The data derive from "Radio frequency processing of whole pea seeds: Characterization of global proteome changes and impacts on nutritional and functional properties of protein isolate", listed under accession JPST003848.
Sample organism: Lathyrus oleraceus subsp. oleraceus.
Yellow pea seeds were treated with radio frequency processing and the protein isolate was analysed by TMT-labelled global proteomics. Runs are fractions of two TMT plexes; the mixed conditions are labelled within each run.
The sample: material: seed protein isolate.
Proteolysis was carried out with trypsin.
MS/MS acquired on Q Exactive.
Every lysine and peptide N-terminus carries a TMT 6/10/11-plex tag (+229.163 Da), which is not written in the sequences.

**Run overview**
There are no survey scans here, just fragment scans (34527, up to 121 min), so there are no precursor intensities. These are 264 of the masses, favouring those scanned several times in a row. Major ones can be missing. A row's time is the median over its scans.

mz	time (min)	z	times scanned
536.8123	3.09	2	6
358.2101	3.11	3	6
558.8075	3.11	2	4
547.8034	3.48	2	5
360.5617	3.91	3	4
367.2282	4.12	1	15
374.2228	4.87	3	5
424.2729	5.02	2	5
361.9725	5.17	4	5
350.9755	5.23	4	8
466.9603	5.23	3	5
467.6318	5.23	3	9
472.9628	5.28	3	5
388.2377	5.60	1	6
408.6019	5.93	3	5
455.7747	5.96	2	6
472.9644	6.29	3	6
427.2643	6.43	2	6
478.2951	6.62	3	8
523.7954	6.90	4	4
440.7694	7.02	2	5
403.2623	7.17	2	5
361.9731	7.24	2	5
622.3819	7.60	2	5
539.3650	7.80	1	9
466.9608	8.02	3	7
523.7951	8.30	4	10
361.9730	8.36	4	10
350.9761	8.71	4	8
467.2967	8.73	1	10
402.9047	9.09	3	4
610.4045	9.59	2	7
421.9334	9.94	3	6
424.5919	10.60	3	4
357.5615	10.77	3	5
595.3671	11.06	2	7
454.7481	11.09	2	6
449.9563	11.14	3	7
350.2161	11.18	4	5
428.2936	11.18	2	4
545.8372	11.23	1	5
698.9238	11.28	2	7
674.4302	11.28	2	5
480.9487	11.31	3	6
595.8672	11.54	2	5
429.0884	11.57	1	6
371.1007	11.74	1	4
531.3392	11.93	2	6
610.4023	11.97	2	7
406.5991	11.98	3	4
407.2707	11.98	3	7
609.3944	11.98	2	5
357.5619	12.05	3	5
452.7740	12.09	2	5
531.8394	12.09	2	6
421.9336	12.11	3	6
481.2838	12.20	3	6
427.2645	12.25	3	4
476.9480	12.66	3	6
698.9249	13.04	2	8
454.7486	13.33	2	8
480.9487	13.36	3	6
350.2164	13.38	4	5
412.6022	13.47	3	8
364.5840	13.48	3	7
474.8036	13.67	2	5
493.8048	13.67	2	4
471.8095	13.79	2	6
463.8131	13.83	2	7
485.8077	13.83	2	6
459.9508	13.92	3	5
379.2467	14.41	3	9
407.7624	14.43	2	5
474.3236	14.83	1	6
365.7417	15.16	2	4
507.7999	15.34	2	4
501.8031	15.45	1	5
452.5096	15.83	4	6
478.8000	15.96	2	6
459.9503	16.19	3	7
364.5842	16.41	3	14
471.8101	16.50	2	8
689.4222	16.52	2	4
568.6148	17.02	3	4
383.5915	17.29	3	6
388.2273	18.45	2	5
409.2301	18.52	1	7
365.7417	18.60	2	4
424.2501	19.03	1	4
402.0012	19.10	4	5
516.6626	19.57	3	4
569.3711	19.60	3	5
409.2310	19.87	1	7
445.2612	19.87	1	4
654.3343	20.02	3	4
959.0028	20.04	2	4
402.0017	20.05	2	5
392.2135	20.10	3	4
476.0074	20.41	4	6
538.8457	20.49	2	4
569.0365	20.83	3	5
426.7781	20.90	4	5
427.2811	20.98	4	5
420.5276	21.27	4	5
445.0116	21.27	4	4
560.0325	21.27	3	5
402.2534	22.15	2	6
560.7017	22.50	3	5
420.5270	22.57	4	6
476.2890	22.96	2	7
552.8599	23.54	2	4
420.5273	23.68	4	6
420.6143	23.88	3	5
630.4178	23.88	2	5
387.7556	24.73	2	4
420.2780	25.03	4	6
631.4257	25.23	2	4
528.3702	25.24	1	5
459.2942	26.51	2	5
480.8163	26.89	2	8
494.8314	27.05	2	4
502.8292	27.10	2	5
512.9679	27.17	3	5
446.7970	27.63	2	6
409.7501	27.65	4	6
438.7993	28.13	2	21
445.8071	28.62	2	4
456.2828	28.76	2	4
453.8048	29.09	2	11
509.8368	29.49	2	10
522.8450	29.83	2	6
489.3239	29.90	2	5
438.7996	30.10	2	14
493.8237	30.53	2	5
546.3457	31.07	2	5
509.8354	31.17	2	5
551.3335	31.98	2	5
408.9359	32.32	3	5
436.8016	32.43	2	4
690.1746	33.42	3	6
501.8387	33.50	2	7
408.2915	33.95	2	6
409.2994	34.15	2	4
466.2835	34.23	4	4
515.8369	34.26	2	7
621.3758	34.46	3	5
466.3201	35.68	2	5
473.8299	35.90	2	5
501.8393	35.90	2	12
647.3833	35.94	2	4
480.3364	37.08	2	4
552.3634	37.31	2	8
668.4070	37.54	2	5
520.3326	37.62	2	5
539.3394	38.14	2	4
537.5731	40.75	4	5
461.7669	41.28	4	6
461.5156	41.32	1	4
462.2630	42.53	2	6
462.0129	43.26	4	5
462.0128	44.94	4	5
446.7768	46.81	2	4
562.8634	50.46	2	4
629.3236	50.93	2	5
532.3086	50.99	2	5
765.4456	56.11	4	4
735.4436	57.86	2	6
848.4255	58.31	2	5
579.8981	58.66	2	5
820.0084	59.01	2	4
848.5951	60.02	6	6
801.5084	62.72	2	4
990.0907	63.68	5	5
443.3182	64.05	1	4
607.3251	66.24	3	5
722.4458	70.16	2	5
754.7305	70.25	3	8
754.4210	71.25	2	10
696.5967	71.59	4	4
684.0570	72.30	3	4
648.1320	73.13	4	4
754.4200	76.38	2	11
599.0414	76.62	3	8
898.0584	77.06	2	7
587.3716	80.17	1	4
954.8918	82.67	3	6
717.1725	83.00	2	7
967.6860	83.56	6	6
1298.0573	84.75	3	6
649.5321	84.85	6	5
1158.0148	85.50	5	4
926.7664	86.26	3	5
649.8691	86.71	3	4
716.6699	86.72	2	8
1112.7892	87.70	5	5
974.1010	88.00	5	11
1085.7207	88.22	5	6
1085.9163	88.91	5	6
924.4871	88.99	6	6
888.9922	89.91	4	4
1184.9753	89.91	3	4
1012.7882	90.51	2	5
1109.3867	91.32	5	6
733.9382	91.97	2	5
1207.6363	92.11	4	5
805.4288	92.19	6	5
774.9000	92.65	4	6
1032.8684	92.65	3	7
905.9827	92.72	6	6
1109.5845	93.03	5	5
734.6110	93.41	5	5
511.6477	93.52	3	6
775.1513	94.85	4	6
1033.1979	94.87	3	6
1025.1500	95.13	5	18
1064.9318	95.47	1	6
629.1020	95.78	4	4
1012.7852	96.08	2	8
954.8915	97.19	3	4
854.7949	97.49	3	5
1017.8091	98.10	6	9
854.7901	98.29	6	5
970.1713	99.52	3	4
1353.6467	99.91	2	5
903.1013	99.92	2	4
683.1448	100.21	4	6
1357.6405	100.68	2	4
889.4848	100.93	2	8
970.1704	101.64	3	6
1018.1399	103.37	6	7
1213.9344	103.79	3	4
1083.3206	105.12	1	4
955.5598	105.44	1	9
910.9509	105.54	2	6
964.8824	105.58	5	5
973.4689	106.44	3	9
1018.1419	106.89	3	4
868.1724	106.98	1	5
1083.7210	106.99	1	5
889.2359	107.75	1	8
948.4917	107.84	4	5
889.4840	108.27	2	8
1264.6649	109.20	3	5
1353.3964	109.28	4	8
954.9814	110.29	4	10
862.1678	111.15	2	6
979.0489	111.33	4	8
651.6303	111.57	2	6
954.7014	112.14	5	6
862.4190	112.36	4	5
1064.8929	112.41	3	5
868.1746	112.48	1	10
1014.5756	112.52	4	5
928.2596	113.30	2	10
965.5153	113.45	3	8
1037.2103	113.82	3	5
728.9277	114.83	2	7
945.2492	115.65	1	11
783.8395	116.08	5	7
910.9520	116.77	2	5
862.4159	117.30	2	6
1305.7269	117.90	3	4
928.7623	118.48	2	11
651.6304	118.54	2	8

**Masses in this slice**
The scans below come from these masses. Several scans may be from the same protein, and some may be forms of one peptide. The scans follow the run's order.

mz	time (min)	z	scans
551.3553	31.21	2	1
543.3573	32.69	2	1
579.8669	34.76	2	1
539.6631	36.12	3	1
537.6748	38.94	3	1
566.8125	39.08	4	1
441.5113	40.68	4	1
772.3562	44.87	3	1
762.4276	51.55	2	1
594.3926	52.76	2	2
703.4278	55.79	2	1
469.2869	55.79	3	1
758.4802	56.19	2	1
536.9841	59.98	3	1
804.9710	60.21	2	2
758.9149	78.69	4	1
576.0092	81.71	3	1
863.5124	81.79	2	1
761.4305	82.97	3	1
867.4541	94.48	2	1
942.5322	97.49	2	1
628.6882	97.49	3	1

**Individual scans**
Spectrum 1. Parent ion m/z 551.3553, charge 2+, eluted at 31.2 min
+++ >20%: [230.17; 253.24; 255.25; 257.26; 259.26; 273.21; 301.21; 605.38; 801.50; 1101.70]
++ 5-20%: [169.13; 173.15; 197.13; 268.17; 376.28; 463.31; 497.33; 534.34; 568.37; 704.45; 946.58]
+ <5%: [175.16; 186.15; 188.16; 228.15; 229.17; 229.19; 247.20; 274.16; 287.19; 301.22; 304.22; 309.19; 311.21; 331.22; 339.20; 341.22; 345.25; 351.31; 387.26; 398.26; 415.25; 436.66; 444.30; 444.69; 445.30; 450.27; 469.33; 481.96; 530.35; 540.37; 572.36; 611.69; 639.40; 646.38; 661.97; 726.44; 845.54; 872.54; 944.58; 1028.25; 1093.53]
Explained peaks: 376.28 -> y1; 463.31 -> y2; 534.34 -> y3; 605.38 -> y4; 704.45 -> y5; 801.50 -> y6; 301.21 -> b1; 398.26 -> b2; 497.33 -> b3; 568.37 -> b4; 639.40 -> b5; 726.44 -> b6; 445.30 -> y2-18; 273.21 -> a1; 469.33 -> a3; 540.37 -> a4; 1101.70 -> precursor; 268.17 -> internal PVA; 339.20 -> internal PVAA; 230.17 -> cleaved tag
Proposed peptide: APVAASK
Match probability: 0.99
Protein: 60S ribosomal protein L7a (KIW84_073987, A0A9D4VQZ9)

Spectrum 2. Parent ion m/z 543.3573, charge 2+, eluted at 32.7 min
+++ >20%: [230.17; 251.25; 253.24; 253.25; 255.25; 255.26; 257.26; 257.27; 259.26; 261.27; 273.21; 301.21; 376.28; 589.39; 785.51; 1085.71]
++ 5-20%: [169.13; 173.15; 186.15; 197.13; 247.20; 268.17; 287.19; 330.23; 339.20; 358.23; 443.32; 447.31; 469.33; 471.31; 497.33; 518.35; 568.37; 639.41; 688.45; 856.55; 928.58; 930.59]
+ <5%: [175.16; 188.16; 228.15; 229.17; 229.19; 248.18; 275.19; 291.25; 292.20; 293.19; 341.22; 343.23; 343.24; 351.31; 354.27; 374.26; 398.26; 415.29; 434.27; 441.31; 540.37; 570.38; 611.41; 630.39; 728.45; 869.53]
Explained peaks: 376.28 -> y1; 447.31 -> y2; 518.35 -> y3; 589.39 -> y4; 688.45 -> y5; 785.51 -> y6; 301.21 -> b1; 398.26 -> b2; 497.33 -> b3; 568.37 -> b4; 639.41 -> b5; 273.21 -> a1; 469.33 -> a3; 540.37 -> a4; 611.41 -> a5; 1085.71 -> precursor; 268.17 -> internal PVA; 339.20 -> internal PVAA; 230.17 -> cleaved tag
Proposed peptide: APVAAAK
Match probability: 0.99
Protein: a variant or close relative of 60S ribosomal protein L7a (KIW84_073987, A0A9D4VQZ9)

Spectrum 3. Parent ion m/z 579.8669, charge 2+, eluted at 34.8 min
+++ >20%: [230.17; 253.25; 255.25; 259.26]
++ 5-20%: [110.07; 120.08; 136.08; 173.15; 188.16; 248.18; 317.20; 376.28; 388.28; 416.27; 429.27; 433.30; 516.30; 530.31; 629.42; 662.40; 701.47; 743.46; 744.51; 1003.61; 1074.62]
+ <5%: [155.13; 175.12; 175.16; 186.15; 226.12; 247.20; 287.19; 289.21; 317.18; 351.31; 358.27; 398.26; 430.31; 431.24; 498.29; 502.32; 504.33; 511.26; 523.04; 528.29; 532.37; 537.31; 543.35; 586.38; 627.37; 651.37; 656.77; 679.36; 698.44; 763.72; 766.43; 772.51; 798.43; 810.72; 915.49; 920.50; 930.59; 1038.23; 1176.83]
Explained peaks: 376.28 -> y1; 433.30 -> y2; 532.37 -> y3; 629.42 -> y4; 743.46 -> y5; 317.20 -> b1; 416.27 -> b2; 530.31 -> b3; 627.37 -> b4; 358.27 -> y1-18; 398.26 -> b2-18; 766.43 -> b6-17; 289.21 -> a1; 388.28 -> a2; 502.32 -> a3; 230.17 -> cleaved tag
Proposed peptide: SVNPVGK
Match probability: 0.99
Protein: ACT domain-containing protein (KIW84_071645, A0A9D4ZTD7)

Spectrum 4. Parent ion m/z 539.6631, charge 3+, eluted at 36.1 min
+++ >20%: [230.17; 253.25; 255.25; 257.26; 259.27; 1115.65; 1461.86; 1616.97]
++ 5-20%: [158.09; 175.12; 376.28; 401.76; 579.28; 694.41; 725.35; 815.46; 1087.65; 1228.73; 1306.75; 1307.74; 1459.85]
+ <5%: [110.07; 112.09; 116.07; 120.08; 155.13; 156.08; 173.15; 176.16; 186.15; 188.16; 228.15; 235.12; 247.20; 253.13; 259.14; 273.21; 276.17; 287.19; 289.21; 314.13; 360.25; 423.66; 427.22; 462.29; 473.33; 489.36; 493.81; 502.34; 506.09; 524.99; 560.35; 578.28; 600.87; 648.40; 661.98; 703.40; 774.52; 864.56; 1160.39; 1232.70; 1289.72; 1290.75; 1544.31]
Explained peaks: 175.12 -> y1; 276.17 -> y2; 502.34 -> y4; 815.46 -> y7; 287.19 -> b1; 401.76 -> b4^2+; 493.81 -> b6^2+; 1115.65 -> b7; 1228.73 -> b8; 158.09 -> y1-17; 259.14 -> y2-17; 360.25 -> a2; 1087.65 -> a7; 1616.97 -> precursor; 112.09 -> imm. R-17; 230.17 -> cleaved tag
Proposed peptide: GTGKPSEILTR
Match probability: 0.99
Protein: ubiquitinyl hydrolase 1 (KIW84_053216, A0A9D4WSE1)

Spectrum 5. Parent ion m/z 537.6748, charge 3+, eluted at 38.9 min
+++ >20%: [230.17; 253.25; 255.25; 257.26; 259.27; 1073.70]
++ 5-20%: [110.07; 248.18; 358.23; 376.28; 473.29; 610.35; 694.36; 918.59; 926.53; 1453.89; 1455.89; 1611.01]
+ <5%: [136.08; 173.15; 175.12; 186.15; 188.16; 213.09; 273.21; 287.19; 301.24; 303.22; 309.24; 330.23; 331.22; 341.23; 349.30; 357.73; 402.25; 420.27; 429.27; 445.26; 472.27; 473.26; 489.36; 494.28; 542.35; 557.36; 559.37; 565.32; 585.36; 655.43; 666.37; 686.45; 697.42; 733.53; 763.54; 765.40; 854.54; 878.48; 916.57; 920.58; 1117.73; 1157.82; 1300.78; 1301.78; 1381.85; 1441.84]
Explained peaks: 376.28 -> y1; 733.53 -> y2; 1117.73 -> y6; 559.37 -> y6^2+; 331.22 -> b1; 494.28 -> b2; 565.32 -> b3; 694.36 -> b4; 765.40 -> b5; 878.48 -> b6; 303.22 -> a1; 666.37 -> a4; 1611.01 -> precursor; 136.08 -> imm. Y; 230.17 -> cleaved tag
Proposed peptide: TYAEAIKK
Match probability: 0.90
Protein: UDP-glucuronate decarboxylase (KIW84_074518, A0A9D4VSL6)

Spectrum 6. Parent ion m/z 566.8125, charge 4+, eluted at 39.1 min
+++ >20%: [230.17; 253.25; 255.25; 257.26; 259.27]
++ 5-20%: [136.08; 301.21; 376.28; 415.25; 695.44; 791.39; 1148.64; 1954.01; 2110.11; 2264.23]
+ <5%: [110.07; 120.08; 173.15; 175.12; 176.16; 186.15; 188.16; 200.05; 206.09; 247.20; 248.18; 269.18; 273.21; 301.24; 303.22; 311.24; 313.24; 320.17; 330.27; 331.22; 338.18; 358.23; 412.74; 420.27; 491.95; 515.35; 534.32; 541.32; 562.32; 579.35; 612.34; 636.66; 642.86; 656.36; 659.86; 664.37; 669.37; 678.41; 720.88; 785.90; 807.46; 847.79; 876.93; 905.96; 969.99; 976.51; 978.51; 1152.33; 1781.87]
Explained peaks: 376.28 -> y1; 695.44 -> y3; 412.74 -> y4^2+; 491.95 -> y7^3+; 301.21 -> b1; 415.25 -> b2; 562.32 -> b3; 791.39 -> b5; 1148.64 -> b6; 656.36 -> b7^2+; 720.88 -> b8^2+; 515.35 -> y2-17; 678.41 -> y3-17; 807.46 -> y4-17; 273.21 -> a1; 534.32 -> a3; 2264.23 -> precursor; 120.08 -> imm. F; 136.08 -> imm. Y; 230.17 -> cleaved tag
Proposed peptide: ANFNDKYEEYRK
Match probability: 0.99
Protein: 60S ribosomal protein L7a (KIW84_073987, A0A9D4VQZ9)

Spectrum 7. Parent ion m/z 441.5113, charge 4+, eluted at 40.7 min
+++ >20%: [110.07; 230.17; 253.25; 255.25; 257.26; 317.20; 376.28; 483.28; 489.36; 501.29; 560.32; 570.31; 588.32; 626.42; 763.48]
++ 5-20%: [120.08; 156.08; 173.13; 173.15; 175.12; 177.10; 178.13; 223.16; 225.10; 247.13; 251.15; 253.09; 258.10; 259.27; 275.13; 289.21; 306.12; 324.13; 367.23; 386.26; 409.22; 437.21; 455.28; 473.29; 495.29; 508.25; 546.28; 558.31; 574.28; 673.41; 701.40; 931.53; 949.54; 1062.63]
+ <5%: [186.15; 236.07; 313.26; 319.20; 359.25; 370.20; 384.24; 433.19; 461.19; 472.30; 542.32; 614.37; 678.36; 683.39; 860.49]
Explained peaks: 376.28 -> y1; 489.36 -> y2; 626.42 -> y3; 763.48 -> y4; 949.54 -> y6; 1062.63 -> y7; 317.20 -> b1; 501.29 -> b3; 588.32 -> b4; 701.40 -> b5; 359.25 -> y1-17; 860.49 -> y5-18; 931.53 -> y6-18; 483.28 -> b3-18; 570.31 -> b4-18; 683.39 -> b5-18; 289.21 -> a1; 386.26 -> a2; 473.29 -> a3; 560.32 -> a4; 673.41 -> a5; 223.16 -> internal HI-28; 225.10 -> internal DH-28; 247.13 -> internal HH-28; 251.15 -> internal HI; 253.09 -> internal DH; 275.13 -> internal HH; 324.13 -> internal ADH; 437.21 -> internal LADH; 461.19 -> internal ADHH; 110.07 -> imm. H; 230.17 -> cleaved tag
Proposed peptide: SPSSLLADHHIK
Match probability: 0.99
Protein: Peptide chain release factor 1 (KIW84_041984, A0A9D5AQ11)

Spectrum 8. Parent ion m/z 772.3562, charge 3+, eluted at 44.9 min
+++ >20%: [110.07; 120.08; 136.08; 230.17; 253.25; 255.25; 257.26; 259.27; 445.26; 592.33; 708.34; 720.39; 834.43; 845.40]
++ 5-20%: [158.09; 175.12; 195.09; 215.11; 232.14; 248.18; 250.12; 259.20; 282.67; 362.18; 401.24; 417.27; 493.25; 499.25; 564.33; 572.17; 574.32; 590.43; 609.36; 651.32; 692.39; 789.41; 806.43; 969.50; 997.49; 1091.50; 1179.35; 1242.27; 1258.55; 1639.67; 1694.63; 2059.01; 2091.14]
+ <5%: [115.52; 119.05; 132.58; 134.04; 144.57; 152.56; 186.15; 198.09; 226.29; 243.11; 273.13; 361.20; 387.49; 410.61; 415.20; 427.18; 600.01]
Explained peaks: 175.12 -> y1; 232.14 -> y2; 493.25 -> y4; 651.32 -> y6; 708.34 -> y7; 845.40 -> y8; 445.26 -> b3; 592.33 -> b4; 720.39 -> b5; 834.43 -> b6; 997.49 -> b7; 158.09 -> y1-17; 215.11 -> y2-17; 361.20 -> y3-18; 362.18 -> y3-17; 1091.50 -> y10-64; 574.32 -> b4-18; 259.20 -> a1; 417.27 -> a3; 564.33 -> a4; 692.39 -> a5; 806.43 -> a6; 969.50 -> a7; 195.09 -> internal HG; 243.11 -> internal QN; 110.07 -> imm. H; 120.08 -> imm. F; 136.08 -> imm. Y; 230.17 -> cleaved tag
Proposed peptide: GGTFQNYYM(+15.99)YHGGTNFGR
Match probability: 0.99
Protein: Beta-galactosidase (KIW84_076119, A0A9D4VVH3)

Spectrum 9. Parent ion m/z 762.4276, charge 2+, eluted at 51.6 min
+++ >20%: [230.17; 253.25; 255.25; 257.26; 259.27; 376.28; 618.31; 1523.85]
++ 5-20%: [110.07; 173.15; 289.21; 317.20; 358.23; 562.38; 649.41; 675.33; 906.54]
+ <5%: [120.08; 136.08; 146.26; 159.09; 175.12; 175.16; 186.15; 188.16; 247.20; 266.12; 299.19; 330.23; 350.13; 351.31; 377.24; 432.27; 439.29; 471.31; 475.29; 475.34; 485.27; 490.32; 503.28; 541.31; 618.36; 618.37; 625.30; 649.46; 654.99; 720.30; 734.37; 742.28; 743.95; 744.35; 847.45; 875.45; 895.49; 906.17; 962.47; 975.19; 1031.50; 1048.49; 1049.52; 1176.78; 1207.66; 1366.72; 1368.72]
Explained peaks: 376.28 -> y1; 475.34 -> y2; 562.38 -> y3; 649.41 -> y4; 906.54 -> y7; 1207.66 -> y9; 317.20 -> b1; 503.28 -> b2; 618.31 -> b3; 675.33 -> b4; 875.45 -> b6; 962.47 -> b7; 1049.52 -> b8; 485.27 -> b2-18; 744.35 -> b5-18; 1031.50 -> b8-18; 289.21 -> a1; 475.29 -> a2; 847.45 -> a6; 1523.85 -> precursor; 159.09 -> imm. W; 230.17 -> cleaved tag
Proposed peptide: SWDGSLSSVK
Match probability: 0.99
Protein: Ribosome-binding factor psrp1 (KIW84_052247, A0A9D4WRL9)

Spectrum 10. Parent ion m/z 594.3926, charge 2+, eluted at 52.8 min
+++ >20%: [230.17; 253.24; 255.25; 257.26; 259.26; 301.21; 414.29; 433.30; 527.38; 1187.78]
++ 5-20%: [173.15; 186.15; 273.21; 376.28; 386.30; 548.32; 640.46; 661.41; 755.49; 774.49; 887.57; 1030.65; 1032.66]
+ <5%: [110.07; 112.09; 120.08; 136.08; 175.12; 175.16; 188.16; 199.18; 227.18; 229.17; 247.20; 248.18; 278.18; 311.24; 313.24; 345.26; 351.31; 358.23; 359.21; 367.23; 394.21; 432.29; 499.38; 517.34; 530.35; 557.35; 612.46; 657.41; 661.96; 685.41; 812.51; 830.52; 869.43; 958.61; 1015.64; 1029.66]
Explained peaks: 376.28 -> y1; 433.30 -> y2; 548.32 -> y3; 661.41 -> y4; 774.49 -> y5; 887.57 -> y6; 301.21 -> b1; 414.29 -> b2; 527.38 -> b3; 640.46 -> b4; 755.49 -> b5; 812.51 -> b6; 273.21 -> a1; 386.30 -> a2; 499.38 -> a3; 612.46 -> a4; 1187.78 -> precursor; 230.17 -> cleaved tag
Proposed peptide: ALLIDGK
Match probability: 0.99
Protein: Beta-galactosidase (KIW84_076119, A0A9D4VVH3)

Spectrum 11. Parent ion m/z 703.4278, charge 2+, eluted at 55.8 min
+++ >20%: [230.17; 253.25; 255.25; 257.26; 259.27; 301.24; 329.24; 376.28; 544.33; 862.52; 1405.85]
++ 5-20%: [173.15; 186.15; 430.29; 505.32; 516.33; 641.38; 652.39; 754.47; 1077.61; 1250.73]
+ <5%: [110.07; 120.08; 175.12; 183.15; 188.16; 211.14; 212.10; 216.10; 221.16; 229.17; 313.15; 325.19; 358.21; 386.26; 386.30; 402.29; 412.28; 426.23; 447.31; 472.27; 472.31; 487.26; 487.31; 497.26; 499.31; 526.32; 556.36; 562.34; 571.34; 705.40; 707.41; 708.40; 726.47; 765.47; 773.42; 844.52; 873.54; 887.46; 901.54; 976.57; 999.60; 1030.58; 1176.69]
Explained peaks: 376.28 -> y1; 505.32 -> y2; 652.39 -> y3; 765.47 -> y4; 862.52 -> y5; 976.57 -> y6; 1077.61 -> y7; 329.24 -> b1; 430.29 -> b2; 544.33 -> b3; 641.38 -> b4; 754.47 -> b5; 901.54 -> b6; 1030.58 -> b7; 487.31 -> y2-18; 844.52 -> y5-18; 412.28 -> b2-18; 526.32 -> b3-18; 301.24 -> a1; 402.29 -> a2; 516.33 -> a3; 726.47 -> a5; 873.54 -> a6; 1405.85 -> precursor; 313.15 -> internal TNP; 325.19 -> internal NPL; 358.21 -> internal PLF; 426.23 -> internal TNPL; 487.26 -> internal PLFE; 120.08 -> imm. F; 230.17 -> cleaved tag
Proposed peptide: VTNPLFEK
Match probability: 0.99
Protein: 60S ribosomal protein L7a (KIW84_073987, A0A9D4VQZ9)

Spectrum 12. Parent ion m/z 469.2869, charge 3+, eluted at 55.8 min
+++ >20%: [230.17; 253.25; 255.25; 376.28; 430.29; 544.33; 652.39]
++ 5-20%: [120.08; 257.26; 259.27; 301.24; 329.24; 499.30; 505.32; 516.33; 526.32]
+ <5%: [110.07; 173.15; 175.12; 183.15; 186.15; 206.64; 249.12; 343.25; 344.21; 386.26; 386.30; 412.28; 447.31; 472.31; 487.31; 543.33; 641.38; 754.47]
Same neutral mass as scan 11, at another charge and at about the same time. Shared peaks include scan 11's b1, b2, b3, b4, b5, y1, y2 and y3.
Explained peaks: 376.28 -> y1; 505.32 -> y2; 652.39 -> y3; 329.24 -> b1; 430.29 -> b2; 544.33 -> b3; 641.38 -> b4; 754.47 -> b5; 487.31 -> y2-18; 412.28 -> b2-18; 526.32 -> b3-18; 301.24 -> a1; 516.33 -> a3; 120.08 -> imm. F; 230.17 -> cleaved tag
Proposed peptide: VTNPLFEK
Match probability: 0.99
Protein: 60S ribosomal protein L7a (KIW84_073987, A0A9D4VQZ9)

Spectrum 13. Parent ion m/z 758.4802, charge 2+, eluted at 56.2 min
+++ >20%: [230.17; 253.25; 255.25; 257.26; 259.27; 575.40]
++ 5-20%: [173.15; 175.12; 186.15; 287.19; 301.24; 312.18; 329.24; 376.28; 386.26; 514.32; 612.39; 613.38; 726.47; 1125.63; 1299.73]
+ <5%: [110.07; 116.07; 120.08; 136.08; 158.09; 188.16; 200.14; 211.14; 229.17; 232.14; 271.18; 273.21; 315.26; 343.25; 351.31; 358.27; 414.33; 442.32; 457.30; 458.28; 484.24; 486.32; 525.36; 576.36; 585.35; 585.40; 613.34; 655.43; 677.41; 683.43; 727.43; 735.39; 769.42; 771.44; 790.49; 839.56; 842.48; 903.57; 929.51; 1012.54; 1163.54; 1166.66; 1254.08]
Explained peaks: 376.28 -> y1; 576.36 -> y3; 677.41 -> y4; 790.49 -> y5; 903.57 -> y6; 287.19 -> b1; 386.26 -> b2; 514.32 -> b3; 613.38 -> b4; 726.47 -> b5; 839.56 -> b6; 358.27 -> a2; 486.32 -> a3; 585.40 -> a4; 230.17 -> cleaved tag
Proposed peptide: GVQVILTAEK
Match probability: 0.90
Protein: Peptide chain release factor 1 (KIW84_041984, A0A9D5AQ11)

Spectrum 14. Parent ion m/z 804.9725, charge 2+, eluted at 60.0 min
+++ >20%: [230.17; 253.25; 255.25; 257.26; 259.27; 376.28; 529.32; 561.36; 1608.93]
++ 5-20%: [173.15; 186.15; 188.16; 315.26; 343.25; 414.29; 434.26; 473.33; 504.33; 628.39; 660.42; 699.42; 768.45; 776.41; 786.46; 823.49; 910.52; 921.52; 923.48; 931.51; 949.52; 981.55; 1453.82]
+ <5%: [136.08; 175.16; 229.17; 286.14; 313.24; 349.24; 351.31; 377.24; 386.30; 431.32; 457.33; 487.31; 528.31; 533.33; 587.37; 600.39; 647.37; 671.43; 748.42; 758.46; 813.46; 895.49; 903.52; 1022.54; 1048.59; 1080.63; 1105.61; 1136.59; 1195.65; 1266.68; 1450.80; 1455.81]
Explained peaks: 376.28 -> y1; 504.33 -> y2; 561.36 -> y3; 660.42 -> y4; 823.49 -> y5; 910.52 -> y6; 981.55 -> y7; 1080.63 -> y8; 1195.65 -> y9; 1266.68 -> y10; 343.25 -> b1; 414.29 -> b2; 529.32 -> b3; 628.39 -> b4; 699.42 -> b5; 786.46 -> b6; 949.52 -> b7; 1048.59 -> b8; 1105.61 -> b9; 487.31 -> y2-17; 768.45 -> b6-18; 931.51 -> b7-18; 315.26 -> a1; 386.30 -> a2; 600.39 -> a4; 671.43 -> a5; 758.46 -> a6; 921.52 -> a7; 1608.93 -> precursor; 286.14 -> internal ADV; 136.08 -> imm. Y; 230.17 -> cleaved tag
Proposed peptide: LADVASYVGQK
Match probability: 0.99
Protein: Oleosin (KIW84_035287, A0A9D4Y0S6)

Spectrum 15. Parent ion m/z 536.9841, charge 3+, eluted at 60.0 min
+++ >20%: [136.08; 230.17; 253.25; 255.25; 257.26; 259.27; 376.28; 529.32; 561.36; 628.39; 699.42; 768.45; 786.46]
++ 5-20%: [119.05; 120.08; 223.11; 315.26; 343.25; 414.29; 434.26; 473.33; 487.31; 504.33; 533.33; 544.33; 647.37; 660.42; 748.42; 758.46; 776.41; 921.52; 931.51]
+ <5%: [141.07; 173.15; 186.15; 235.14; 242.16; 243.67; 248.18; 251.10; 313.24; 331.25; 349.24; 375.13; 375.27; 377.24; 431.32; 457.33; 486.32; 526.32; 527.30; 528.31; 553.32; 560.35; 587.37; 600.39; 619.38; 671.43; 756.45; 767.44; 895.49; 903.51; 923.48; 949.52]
The same neutral mass as scan 14, in a different charge state and at about the same time. The peaks in common include that scan's b4, b5, b6, b7, y1, y2, y3 and y4.
Explained peaks: 376.28 -> y1; 504.33 -> y2; 561.36 -> y3; 660.42 -> y4; 343.25 -> b1; 414.29 -> b2; 529.32 -> b3; 628.39 -> b4; 699.42 -> b5; 786.46 -> b6; 949.52 -> b7; 486.32 -> y2-18; 487.31 -> y2-17; 544.33 -> y3-17; 768.45 -> b6-18; 931.51 -> b7-18; 315.26 -> a1; 600.39 -> a4; 671.43 -> a5; 758.46 -> a6; 921.52 -> a7; 223.11 -> internal SY-28; 251.10 -> internal SY; 136.08 -> imm. Y; 230.17 -> cleaved tag
Proposed peptide: LADVASYVGQK
Match probability: 0.99
Protein: Oleosin (KIW84_035287, A0A9D4Y0S6)

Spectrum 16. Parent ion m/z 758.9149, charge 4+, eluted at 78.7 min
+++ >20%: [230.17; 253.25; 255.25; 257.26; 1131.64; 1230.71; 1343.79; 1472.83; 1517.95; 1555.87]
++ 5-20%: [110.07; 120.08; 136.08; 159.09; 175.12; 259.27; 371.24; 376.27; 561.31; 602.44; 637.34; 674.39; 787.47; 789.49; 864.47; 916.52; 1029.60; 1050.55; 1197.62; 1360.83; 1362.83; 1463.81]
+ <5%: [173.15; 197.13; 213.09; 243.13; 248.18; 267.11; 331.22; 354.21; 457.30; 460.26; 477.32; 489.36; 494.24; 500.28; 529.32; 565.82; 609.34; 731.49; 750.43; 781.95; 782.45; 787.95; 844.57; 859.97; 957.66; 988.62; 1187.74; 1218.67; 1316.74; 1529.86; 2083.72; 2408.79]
Explained peaks: 175.12 -> y1; 371.24 -> y3; 500.28 -> y4; 637.34 -> y5; 750.43 -> y6; 864.47 -> y7; 1050.55 -> y8; 1197.62 -> y9; 789.49 -> b3; 1131.64 -> b7; 1230.71 -> b8; 1343.79 -> b9; 1472.83 -> b10; 354.21 -> y3-17; 1555.87 -> b11-18; 859.97 -> b12-18^2+; 197.13 -> internal PV; 243.13 -> internal IE; 267.11 -> internal HE; 494.24 -> internal NLHE; 110.07 -> imm. H; 120.08 -> imm. F; 136.08 -> imm. Y; 159.09 -> imm. W; 230.17 -> cleaved tag
Proposed peptide: SKDGGIDVIETYVFWNLHEPVR
Match probability: 0.99
Protein: Beta-galactosidase (KIW84_076119, A0A9D4VVH3)
Looks chimeric with: TETLLELLK (2+, m/z 759.48): 376.27 -> y1; 460.26 -> b2; 489.36 -> y2; 561.31 -> b3; 602.44 -> y3; 674.39 -> b4; 731.49 -> y4; 787.47 -> b5; 844.57 -> y5; 916.52 -> b6; 1029.60 -> b7; 1187.74 -> y8

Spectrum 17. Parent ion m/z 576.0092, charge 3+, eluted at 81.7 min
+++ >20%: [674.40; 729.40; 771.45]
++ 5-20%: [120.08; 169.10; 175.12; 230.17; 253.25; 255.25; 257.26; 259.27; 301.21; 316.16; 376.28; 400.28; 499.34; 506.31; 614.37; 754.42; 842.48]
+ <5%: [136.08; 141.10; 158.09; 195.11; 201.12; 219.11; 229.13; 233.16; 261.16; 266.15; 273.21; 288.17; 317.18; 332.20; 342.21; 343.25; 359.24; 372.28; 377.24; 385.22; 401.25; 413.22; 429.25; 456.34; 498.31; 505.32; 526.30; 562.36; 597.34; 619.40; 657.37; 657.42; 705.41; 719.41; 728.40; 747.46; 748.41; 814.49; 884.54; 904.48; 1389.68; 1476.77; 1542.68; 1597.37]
Explained peaks: 175.12 -> y1; 359.24 -> y3; 506.31 -> y4; 674.40 -> y6; 771.45 -> y7; 884.54 -> y8; 301.21 -> b1; 400.28 -> b2; 499.34 -> b3; 614.37 -> b4; 729.40 -> b5; 842.48 -> b6; 158.09 -> y1-17; 229.13 -> y2-17; 342.21 -> y3-17; 657.37 -> y6-17; 754.42 -> y7-17; 273.21 -> a1; 372.28 -> a2; 814.49 -> a6; 141.10 -> internal PA-28; 169.10 -> internal PA; 195.11 -> internal PP; 219.11 -> internal AF; 233.16 -> internal FL-28; 261.16 -> internal FL; 266.15 -> internal PPA; 316.16 -> internal PAF; 332.20 -> internal AFL; 413.22 -> internal PPAF; 429.25 -> internal PAFL; 526.30 -> internal PPAFL; 597.34 -> internal PPAFLA; 120.08 -> imm. F; 230.17 -> cleaved tag
Proposed peptide: AVVDDILPPAFLAR
Match probability: 0.99
Protein: Peptide chain release factor 1 (KIW84_041984, A0A9D5AQ11)

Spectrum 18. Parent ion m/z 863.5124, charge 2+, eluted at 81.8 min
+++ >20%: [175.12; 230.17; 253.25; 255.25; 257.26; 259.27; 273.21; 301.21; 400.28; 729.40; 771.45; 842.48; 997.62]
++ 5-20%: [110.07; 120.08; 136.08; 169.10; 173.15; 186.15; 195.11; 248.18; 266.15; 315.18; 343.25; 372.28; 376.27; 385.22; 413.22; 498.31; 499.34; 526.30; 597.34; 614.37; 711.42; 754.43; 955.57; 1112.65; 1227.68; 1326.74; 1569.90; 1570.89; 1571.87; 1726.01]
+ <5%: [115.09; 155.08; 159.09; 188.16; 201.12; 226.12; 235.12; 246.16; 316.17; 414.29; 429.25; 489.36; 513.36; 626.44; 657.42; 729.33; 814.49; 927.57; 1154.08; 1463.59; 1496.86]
The same neutral mass as scan 17, in a different charge state and at about the same time. Shared peaks include that scan's b1, b2, b3, b4, b5, b6, y1 and y7.
Explained peaks: 175.12 -> y1; 246.16 -> y2; 771.45 -> y7; 997.62 -> y9; 1112.65 -> y10; 1227.68 -> y11; 1326.74 -> y12; 301.21 -> b1; 400.28 -> b2; 499.34 -> b3; 614.37 -> b4; 729.40 -> b5; 842.48 -> b6; 955.57 -> b7; 754.43 -> y7-17; 273.21 -> a1; 372.28 -> a2; 814.49 -> a6; 927.57 -> a7; 1726.01 -> precursor; 169.10 -> internal PA; 195.11 -> internal PP; 266.15 -> internal PPA; 316.17 -> internal PAF; 413.22 -> internal PPAF; 429.25 -> internal PAFL; 526.30 -> internal PPAFL; 597.34 -> internal PPAFLA; 120.08 -> imm. F; 230.17 -> cleaved tag
Proposed peptide: AVVDDILPPAFLAR
Match probability: 0.99
Protein: Peptide chain release factor 1 (KIW84_041984, A0A9D5AQ11)

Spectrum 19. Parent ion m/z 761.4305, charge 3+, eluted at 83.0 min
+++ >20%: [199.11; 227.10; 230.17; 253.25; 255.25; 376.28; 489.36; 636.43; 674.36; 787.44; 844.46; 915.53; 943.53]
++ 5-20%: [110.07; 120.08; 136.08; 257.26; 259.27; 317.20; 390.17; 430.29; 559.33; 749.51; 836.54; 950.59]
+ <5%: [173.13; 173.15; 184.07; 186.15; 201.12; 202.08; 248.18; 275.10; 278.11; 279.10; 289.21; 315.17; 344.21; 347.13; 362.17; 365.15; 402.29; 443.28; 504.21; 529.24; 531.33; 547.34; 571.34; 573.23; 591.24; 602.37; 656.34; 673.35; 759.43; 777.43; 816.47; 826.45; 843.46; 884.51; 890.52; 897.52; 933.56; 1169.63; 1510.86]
Explained peaks: 376.28 -> y1; 489.36 -> y2; 636.43 -> y3; 749.51 -> y4; 836.54 -> y5; 950.59 -> y6; 317.20 -> b1; 430.29 -> b2; 559.33 -> b3; 674.36 -> b4; 787.44 -> b5; 844.46 -> b6; 943.53 -> b7; 1169.63 -> b9; 933.56 -> y6-17; 656.34 -> b4-18; 826.45 -> b6-18; 289.21 -> a1; 402.29 -> a2; 531.33 -> a3; 816.47 -> a6; 915.53 -> a7; 173.13 -> internal SI-28; 184.07 -> internal NS-18; 199.11 -> internal PE-28; 201.12 -> internal SI; 202.08 -> internal NS; 227.10 -> internal PE; 278.11 -> internal YN; 315.17 -> internal NSI; 347.13 -> internal YNS-18; 365.15 -> internal YNS; 390.17 -> internal PEY; 504.21 -> internal PEYN; 591.24 -> internal PEYNS; 120.08 -> imm. F; 136.08 -> imm. Y; 230.17 -> cleaved tag
Proposed peptide: SLEDLGVPEYNSIFLK
Match probability: 0.99
Protein: Peptide chain release factor 1 (KIW84_041984, A0A9D5AQ11)

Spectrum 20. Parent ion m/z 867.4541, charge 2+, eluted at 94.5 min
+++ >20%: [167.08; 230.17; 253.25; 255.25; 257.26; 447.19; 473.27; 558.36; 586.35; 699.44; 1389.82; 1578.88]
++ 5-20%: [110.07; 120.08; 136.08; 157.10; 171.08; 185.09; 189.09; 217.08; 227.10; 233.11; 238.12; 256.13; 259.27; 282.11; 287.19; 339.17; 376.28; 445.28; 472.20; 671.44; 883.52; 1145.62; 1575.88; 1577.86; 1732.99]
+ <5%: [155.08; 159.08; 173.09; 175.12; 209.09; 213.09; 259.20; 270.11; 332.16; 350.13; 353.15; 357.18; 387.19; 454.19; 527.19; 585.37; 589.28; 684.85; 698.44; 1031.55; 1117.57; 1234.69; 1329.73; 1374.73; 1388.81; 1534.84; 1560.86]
Explained peaks: 233.11 -> y2; 589.28 -> y6; 287.19 -> b1; 473.27 -> b2; 586.35 -> b3; 699.44 -> b4; 883.52 -> b6; 1145.62 -> b8; 387.19 -> y4-18; 259.20 -> a1; 445.28 -> a2; 558.36 -> a3; 671.44 -> a4; 238.12 -> internal PSA-18; 256.13 -> internal PSA; 332.16 -> internal PSF; 350.13 -> internal SFD; 357.18 -> internal PSAT; 447.19 -> internal PSFD; 472.20 -> internal PSATD; 120.08 -> imm. F; 230.17 -> cleaved tag
Proposed peptide: GWLLPSFDPSATDV
Match probability: 0.99
Protein: Peptide chain release factor 1 (KIW84_041984, A0A9D5AQ11)

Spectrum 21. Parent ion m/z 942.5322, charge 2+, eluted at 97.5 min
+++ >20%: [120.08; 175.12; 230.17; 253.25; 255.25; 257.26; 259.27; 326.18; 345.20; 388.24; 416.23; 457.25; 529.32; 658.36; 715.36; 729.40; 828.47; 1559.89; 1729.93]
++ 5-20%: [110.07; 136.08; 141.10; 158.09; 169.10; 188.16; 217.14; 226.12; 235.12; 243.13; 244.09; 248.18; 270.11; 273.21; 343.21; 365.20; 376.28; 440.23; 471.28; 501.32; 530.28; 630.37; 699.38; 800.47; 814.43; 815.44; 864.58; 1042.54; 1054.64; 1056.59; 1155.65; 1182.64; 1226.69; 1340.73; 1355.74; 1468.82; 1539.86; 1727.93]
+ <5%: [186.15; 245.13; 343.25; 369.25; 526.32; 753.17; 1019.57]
Explained peaks: 175.12 -> y1; 343.21 -> y3; 457.25 -> y4; 699.38 -> y6; 1056.59 -> y9; 1155.65 -> y10; 1226.69 -> y11; 1355.74 -> y12; 1468.82 -> y13; 1539.86 -> y14; 345.20 -> b1; 416.23 -> b2; 529.32 -> b3; 658.36 -> b4; 729.40 -> b5; 828.47 -> b6; 1054.64 -> b8; 158.09 -> y1-17; 326.18 -> y3-17; 440.23 -> y4-17; 388.24 -> a2; 501.32 -> a3; 630.37 -> a4; 800.47 -> a6; 141.10 -> internal PA-28; 169.10 -> internal PA; 217.14 -> internal LM-28; 243.13 -> internal IE; 244.09 -> internal EN; 245.13 -> internal LM; 230.17 -> cleaved tag
Proposed peptide: DAIEAVLLMIENPAR
Match probability: 0.99
Protein: UDP-glucuronate decarboxylase (KIW84_074518, A0A9D4VSL6)

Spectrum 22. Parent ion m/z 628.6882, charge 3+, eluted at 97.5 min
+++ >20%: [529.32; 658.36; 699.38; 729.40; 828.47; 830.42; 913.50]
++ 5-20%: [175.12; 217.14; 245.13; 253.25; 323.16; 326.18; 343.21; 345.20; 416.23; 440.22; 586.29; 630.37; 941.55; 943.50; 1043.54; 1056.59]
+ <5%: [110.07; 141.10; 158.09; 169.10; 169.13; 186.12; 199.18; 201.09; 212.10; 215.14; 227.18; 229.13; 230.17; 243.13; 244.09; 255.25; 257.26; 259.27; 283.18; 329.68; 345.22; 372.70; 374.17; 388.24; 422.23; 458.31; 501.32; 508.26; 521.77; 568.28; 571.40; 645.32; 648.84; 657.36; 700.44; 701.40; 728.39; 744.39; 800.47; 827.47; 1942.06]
The same neutral mass as scan 21, at another charge and at about the same time. Shared peaks include that scan's b3, b4, b5, b6, y1, y3, y6 and y9.
Explained peaks: 175.12 -> y1; 343.21 -> y3; 229.13 -> y4^2+; 586.29 -> y5; 699.38 -> y6; 830.42 -> y7; 943.50 -> y8; 1056.59 -> y9; 345.20 -> b1; 416.23 -> b2; 529.32 -> b3; 658.36 -> b4; 729.40 -> b5; 828.47 -> b6; 941.55 -> b7; 158.09 -> y1-17; 326.18 -> y3-17; 440.22 -> y4-17; 568.28 -> y5-18; 388.24 -> a2; 501.32 -> a3; 630.37 -> a4; 701.40 -> a5; 800.47 -> a6; 141.10 -> internal PA-28; 169.10 -> internal PA; 199.18 -> internal LL-28; 201.09 -> internal EA; 212.10 -> internal NP; 215.14 -> internal IE-28; 217.14 -> internal LM-28; 227.18 -> internal LL; 243.13 -> internal IE; 244.09 -> internal EN; 245.13 -> internal LM; 374.17 -> internal MIE; 230.17 -> cleaved tag
Proposed peptide: DAIEAVLLMIENPAR
Match probability: 0.99
Protein: UDP-glucuronate decarboxylase (KIW84_074518, A0A9D4VSL6)

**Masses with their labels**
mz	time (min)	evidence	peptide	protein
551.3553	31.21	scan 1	APVAASK	60S ribosomal protein L7a (A0A9D4VQZ9)
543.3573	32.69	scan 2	APVAAAK	a variant or close relative of 60S ribosomal protein L7a (A0A9D4VQZ9)
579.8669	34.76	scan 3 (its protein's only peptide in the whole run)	SVNPVGK	ACT domain-containing protein (A0A9D4ZTD7) (rests on one peptide)
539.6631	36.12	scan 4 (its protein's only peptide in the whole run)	GTGKPSEILTR	ubiquitinyl hydrolase 1 (A0A9D4WSE1) (rests on one peptide)
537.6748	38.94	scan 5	TYAEAIKK	UDP-glucuronate decarboxylase (A0A9D4VSL6)
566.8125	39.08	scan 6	ANFNDKYEEYRK	60S ribosomal protein L7a (A0A9D4VQZ9)
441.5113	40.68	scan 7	SPSSLLADHHIK	Peptide chain release factor 1 (A0A9D5AQ11)
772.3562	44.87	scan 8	GGTFQNYYM(+15.99)YHGGTNFGR	Beta-galactosidase (A0A9D4VVH3)
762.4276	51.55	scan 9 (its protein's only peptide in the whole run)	SWDGSLSSVK	Ribosome-binding factor psrp1 (A0A9D4WRL9) (rests on one peptide)
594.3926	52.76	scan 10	ALLIDGK	Beta-galactosidase (A0A9D4VVH3)
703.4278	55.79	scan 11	VTNPLFEK	60S ribosomal protein L7a (A0A9D4VQZ9)
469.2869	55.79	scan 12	VTNPLFEK	60S ribosomal protein L7a (A0A9D4VQZ9)
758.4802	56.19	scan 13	GVQVILTAEK	Peptide chain release factor 1 (A0A9D5AQ11)
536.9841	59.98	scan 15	LADVASYVGQK	Oleosin (A0A9D4Y0S6)
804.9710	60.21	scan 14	LADVASYVGQK	Oleosin (A0A9D4Y0S6)
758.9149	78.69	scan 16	SKDGGIDVIETYVFWNLHEPVR	Beta-galactosidase (A0A9D4VVH3)
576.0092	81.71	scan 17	AVVDDILPPAFLAR	Peptide chain release factor 1 (A0A9D5AQ11)
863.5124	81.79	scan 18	AVVDDILPPAFLAR	Peptide chain release factor 1 (A0A9D5AQ11)
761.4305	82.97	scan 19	SLEDLGVPEYNSIFLK	Peptide chain release factor 1 (A0A9D5AQ11)
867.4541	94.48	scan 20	GWLLPSFDPSATDV	Peptide chain release factor 1 (A0A9D5AQ11)
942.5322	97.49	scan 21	DAIEAVLLMIENPAR	UDP-glucuronate decarboxylase (A0A9D4VSL6)
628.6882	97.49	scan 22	DAIEAVLLMIENPAR	UDP-glucuronate decarboxylase (A0A9D4VSL6)

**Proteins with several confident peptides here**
- Scans 1, 2, 6, 11 and 12: 4 peptides of 60S ribosomal protein L7a (KIW84_073987, A0A9D4VQZ9) or of its close relatives.
- Scans 5, 21 and 22: 2 peptides of UDP-glucuronate decarboxylase (KIW84_074518, A0A9D4VSL6). These scans cover residues 268-282 and 375-382 of its 390 residues.
- Scans 7, 13, 17, 18, 19 and 20: 5 peptides of Peptide chain release factor 1 (KIW84_041984, A0A9D5AQ11). These scans cover residues 35-46, 229-242, 253-262, 446-461 and 692-705 of its 705 residues.
- Scans 8, 10 and 16: 3 peptides of Beta-galactosidase (KIW84_076119, A0A9D4VVH3). These scans cover residues 54-60, 86-107 and 305-322 of its 861 residues.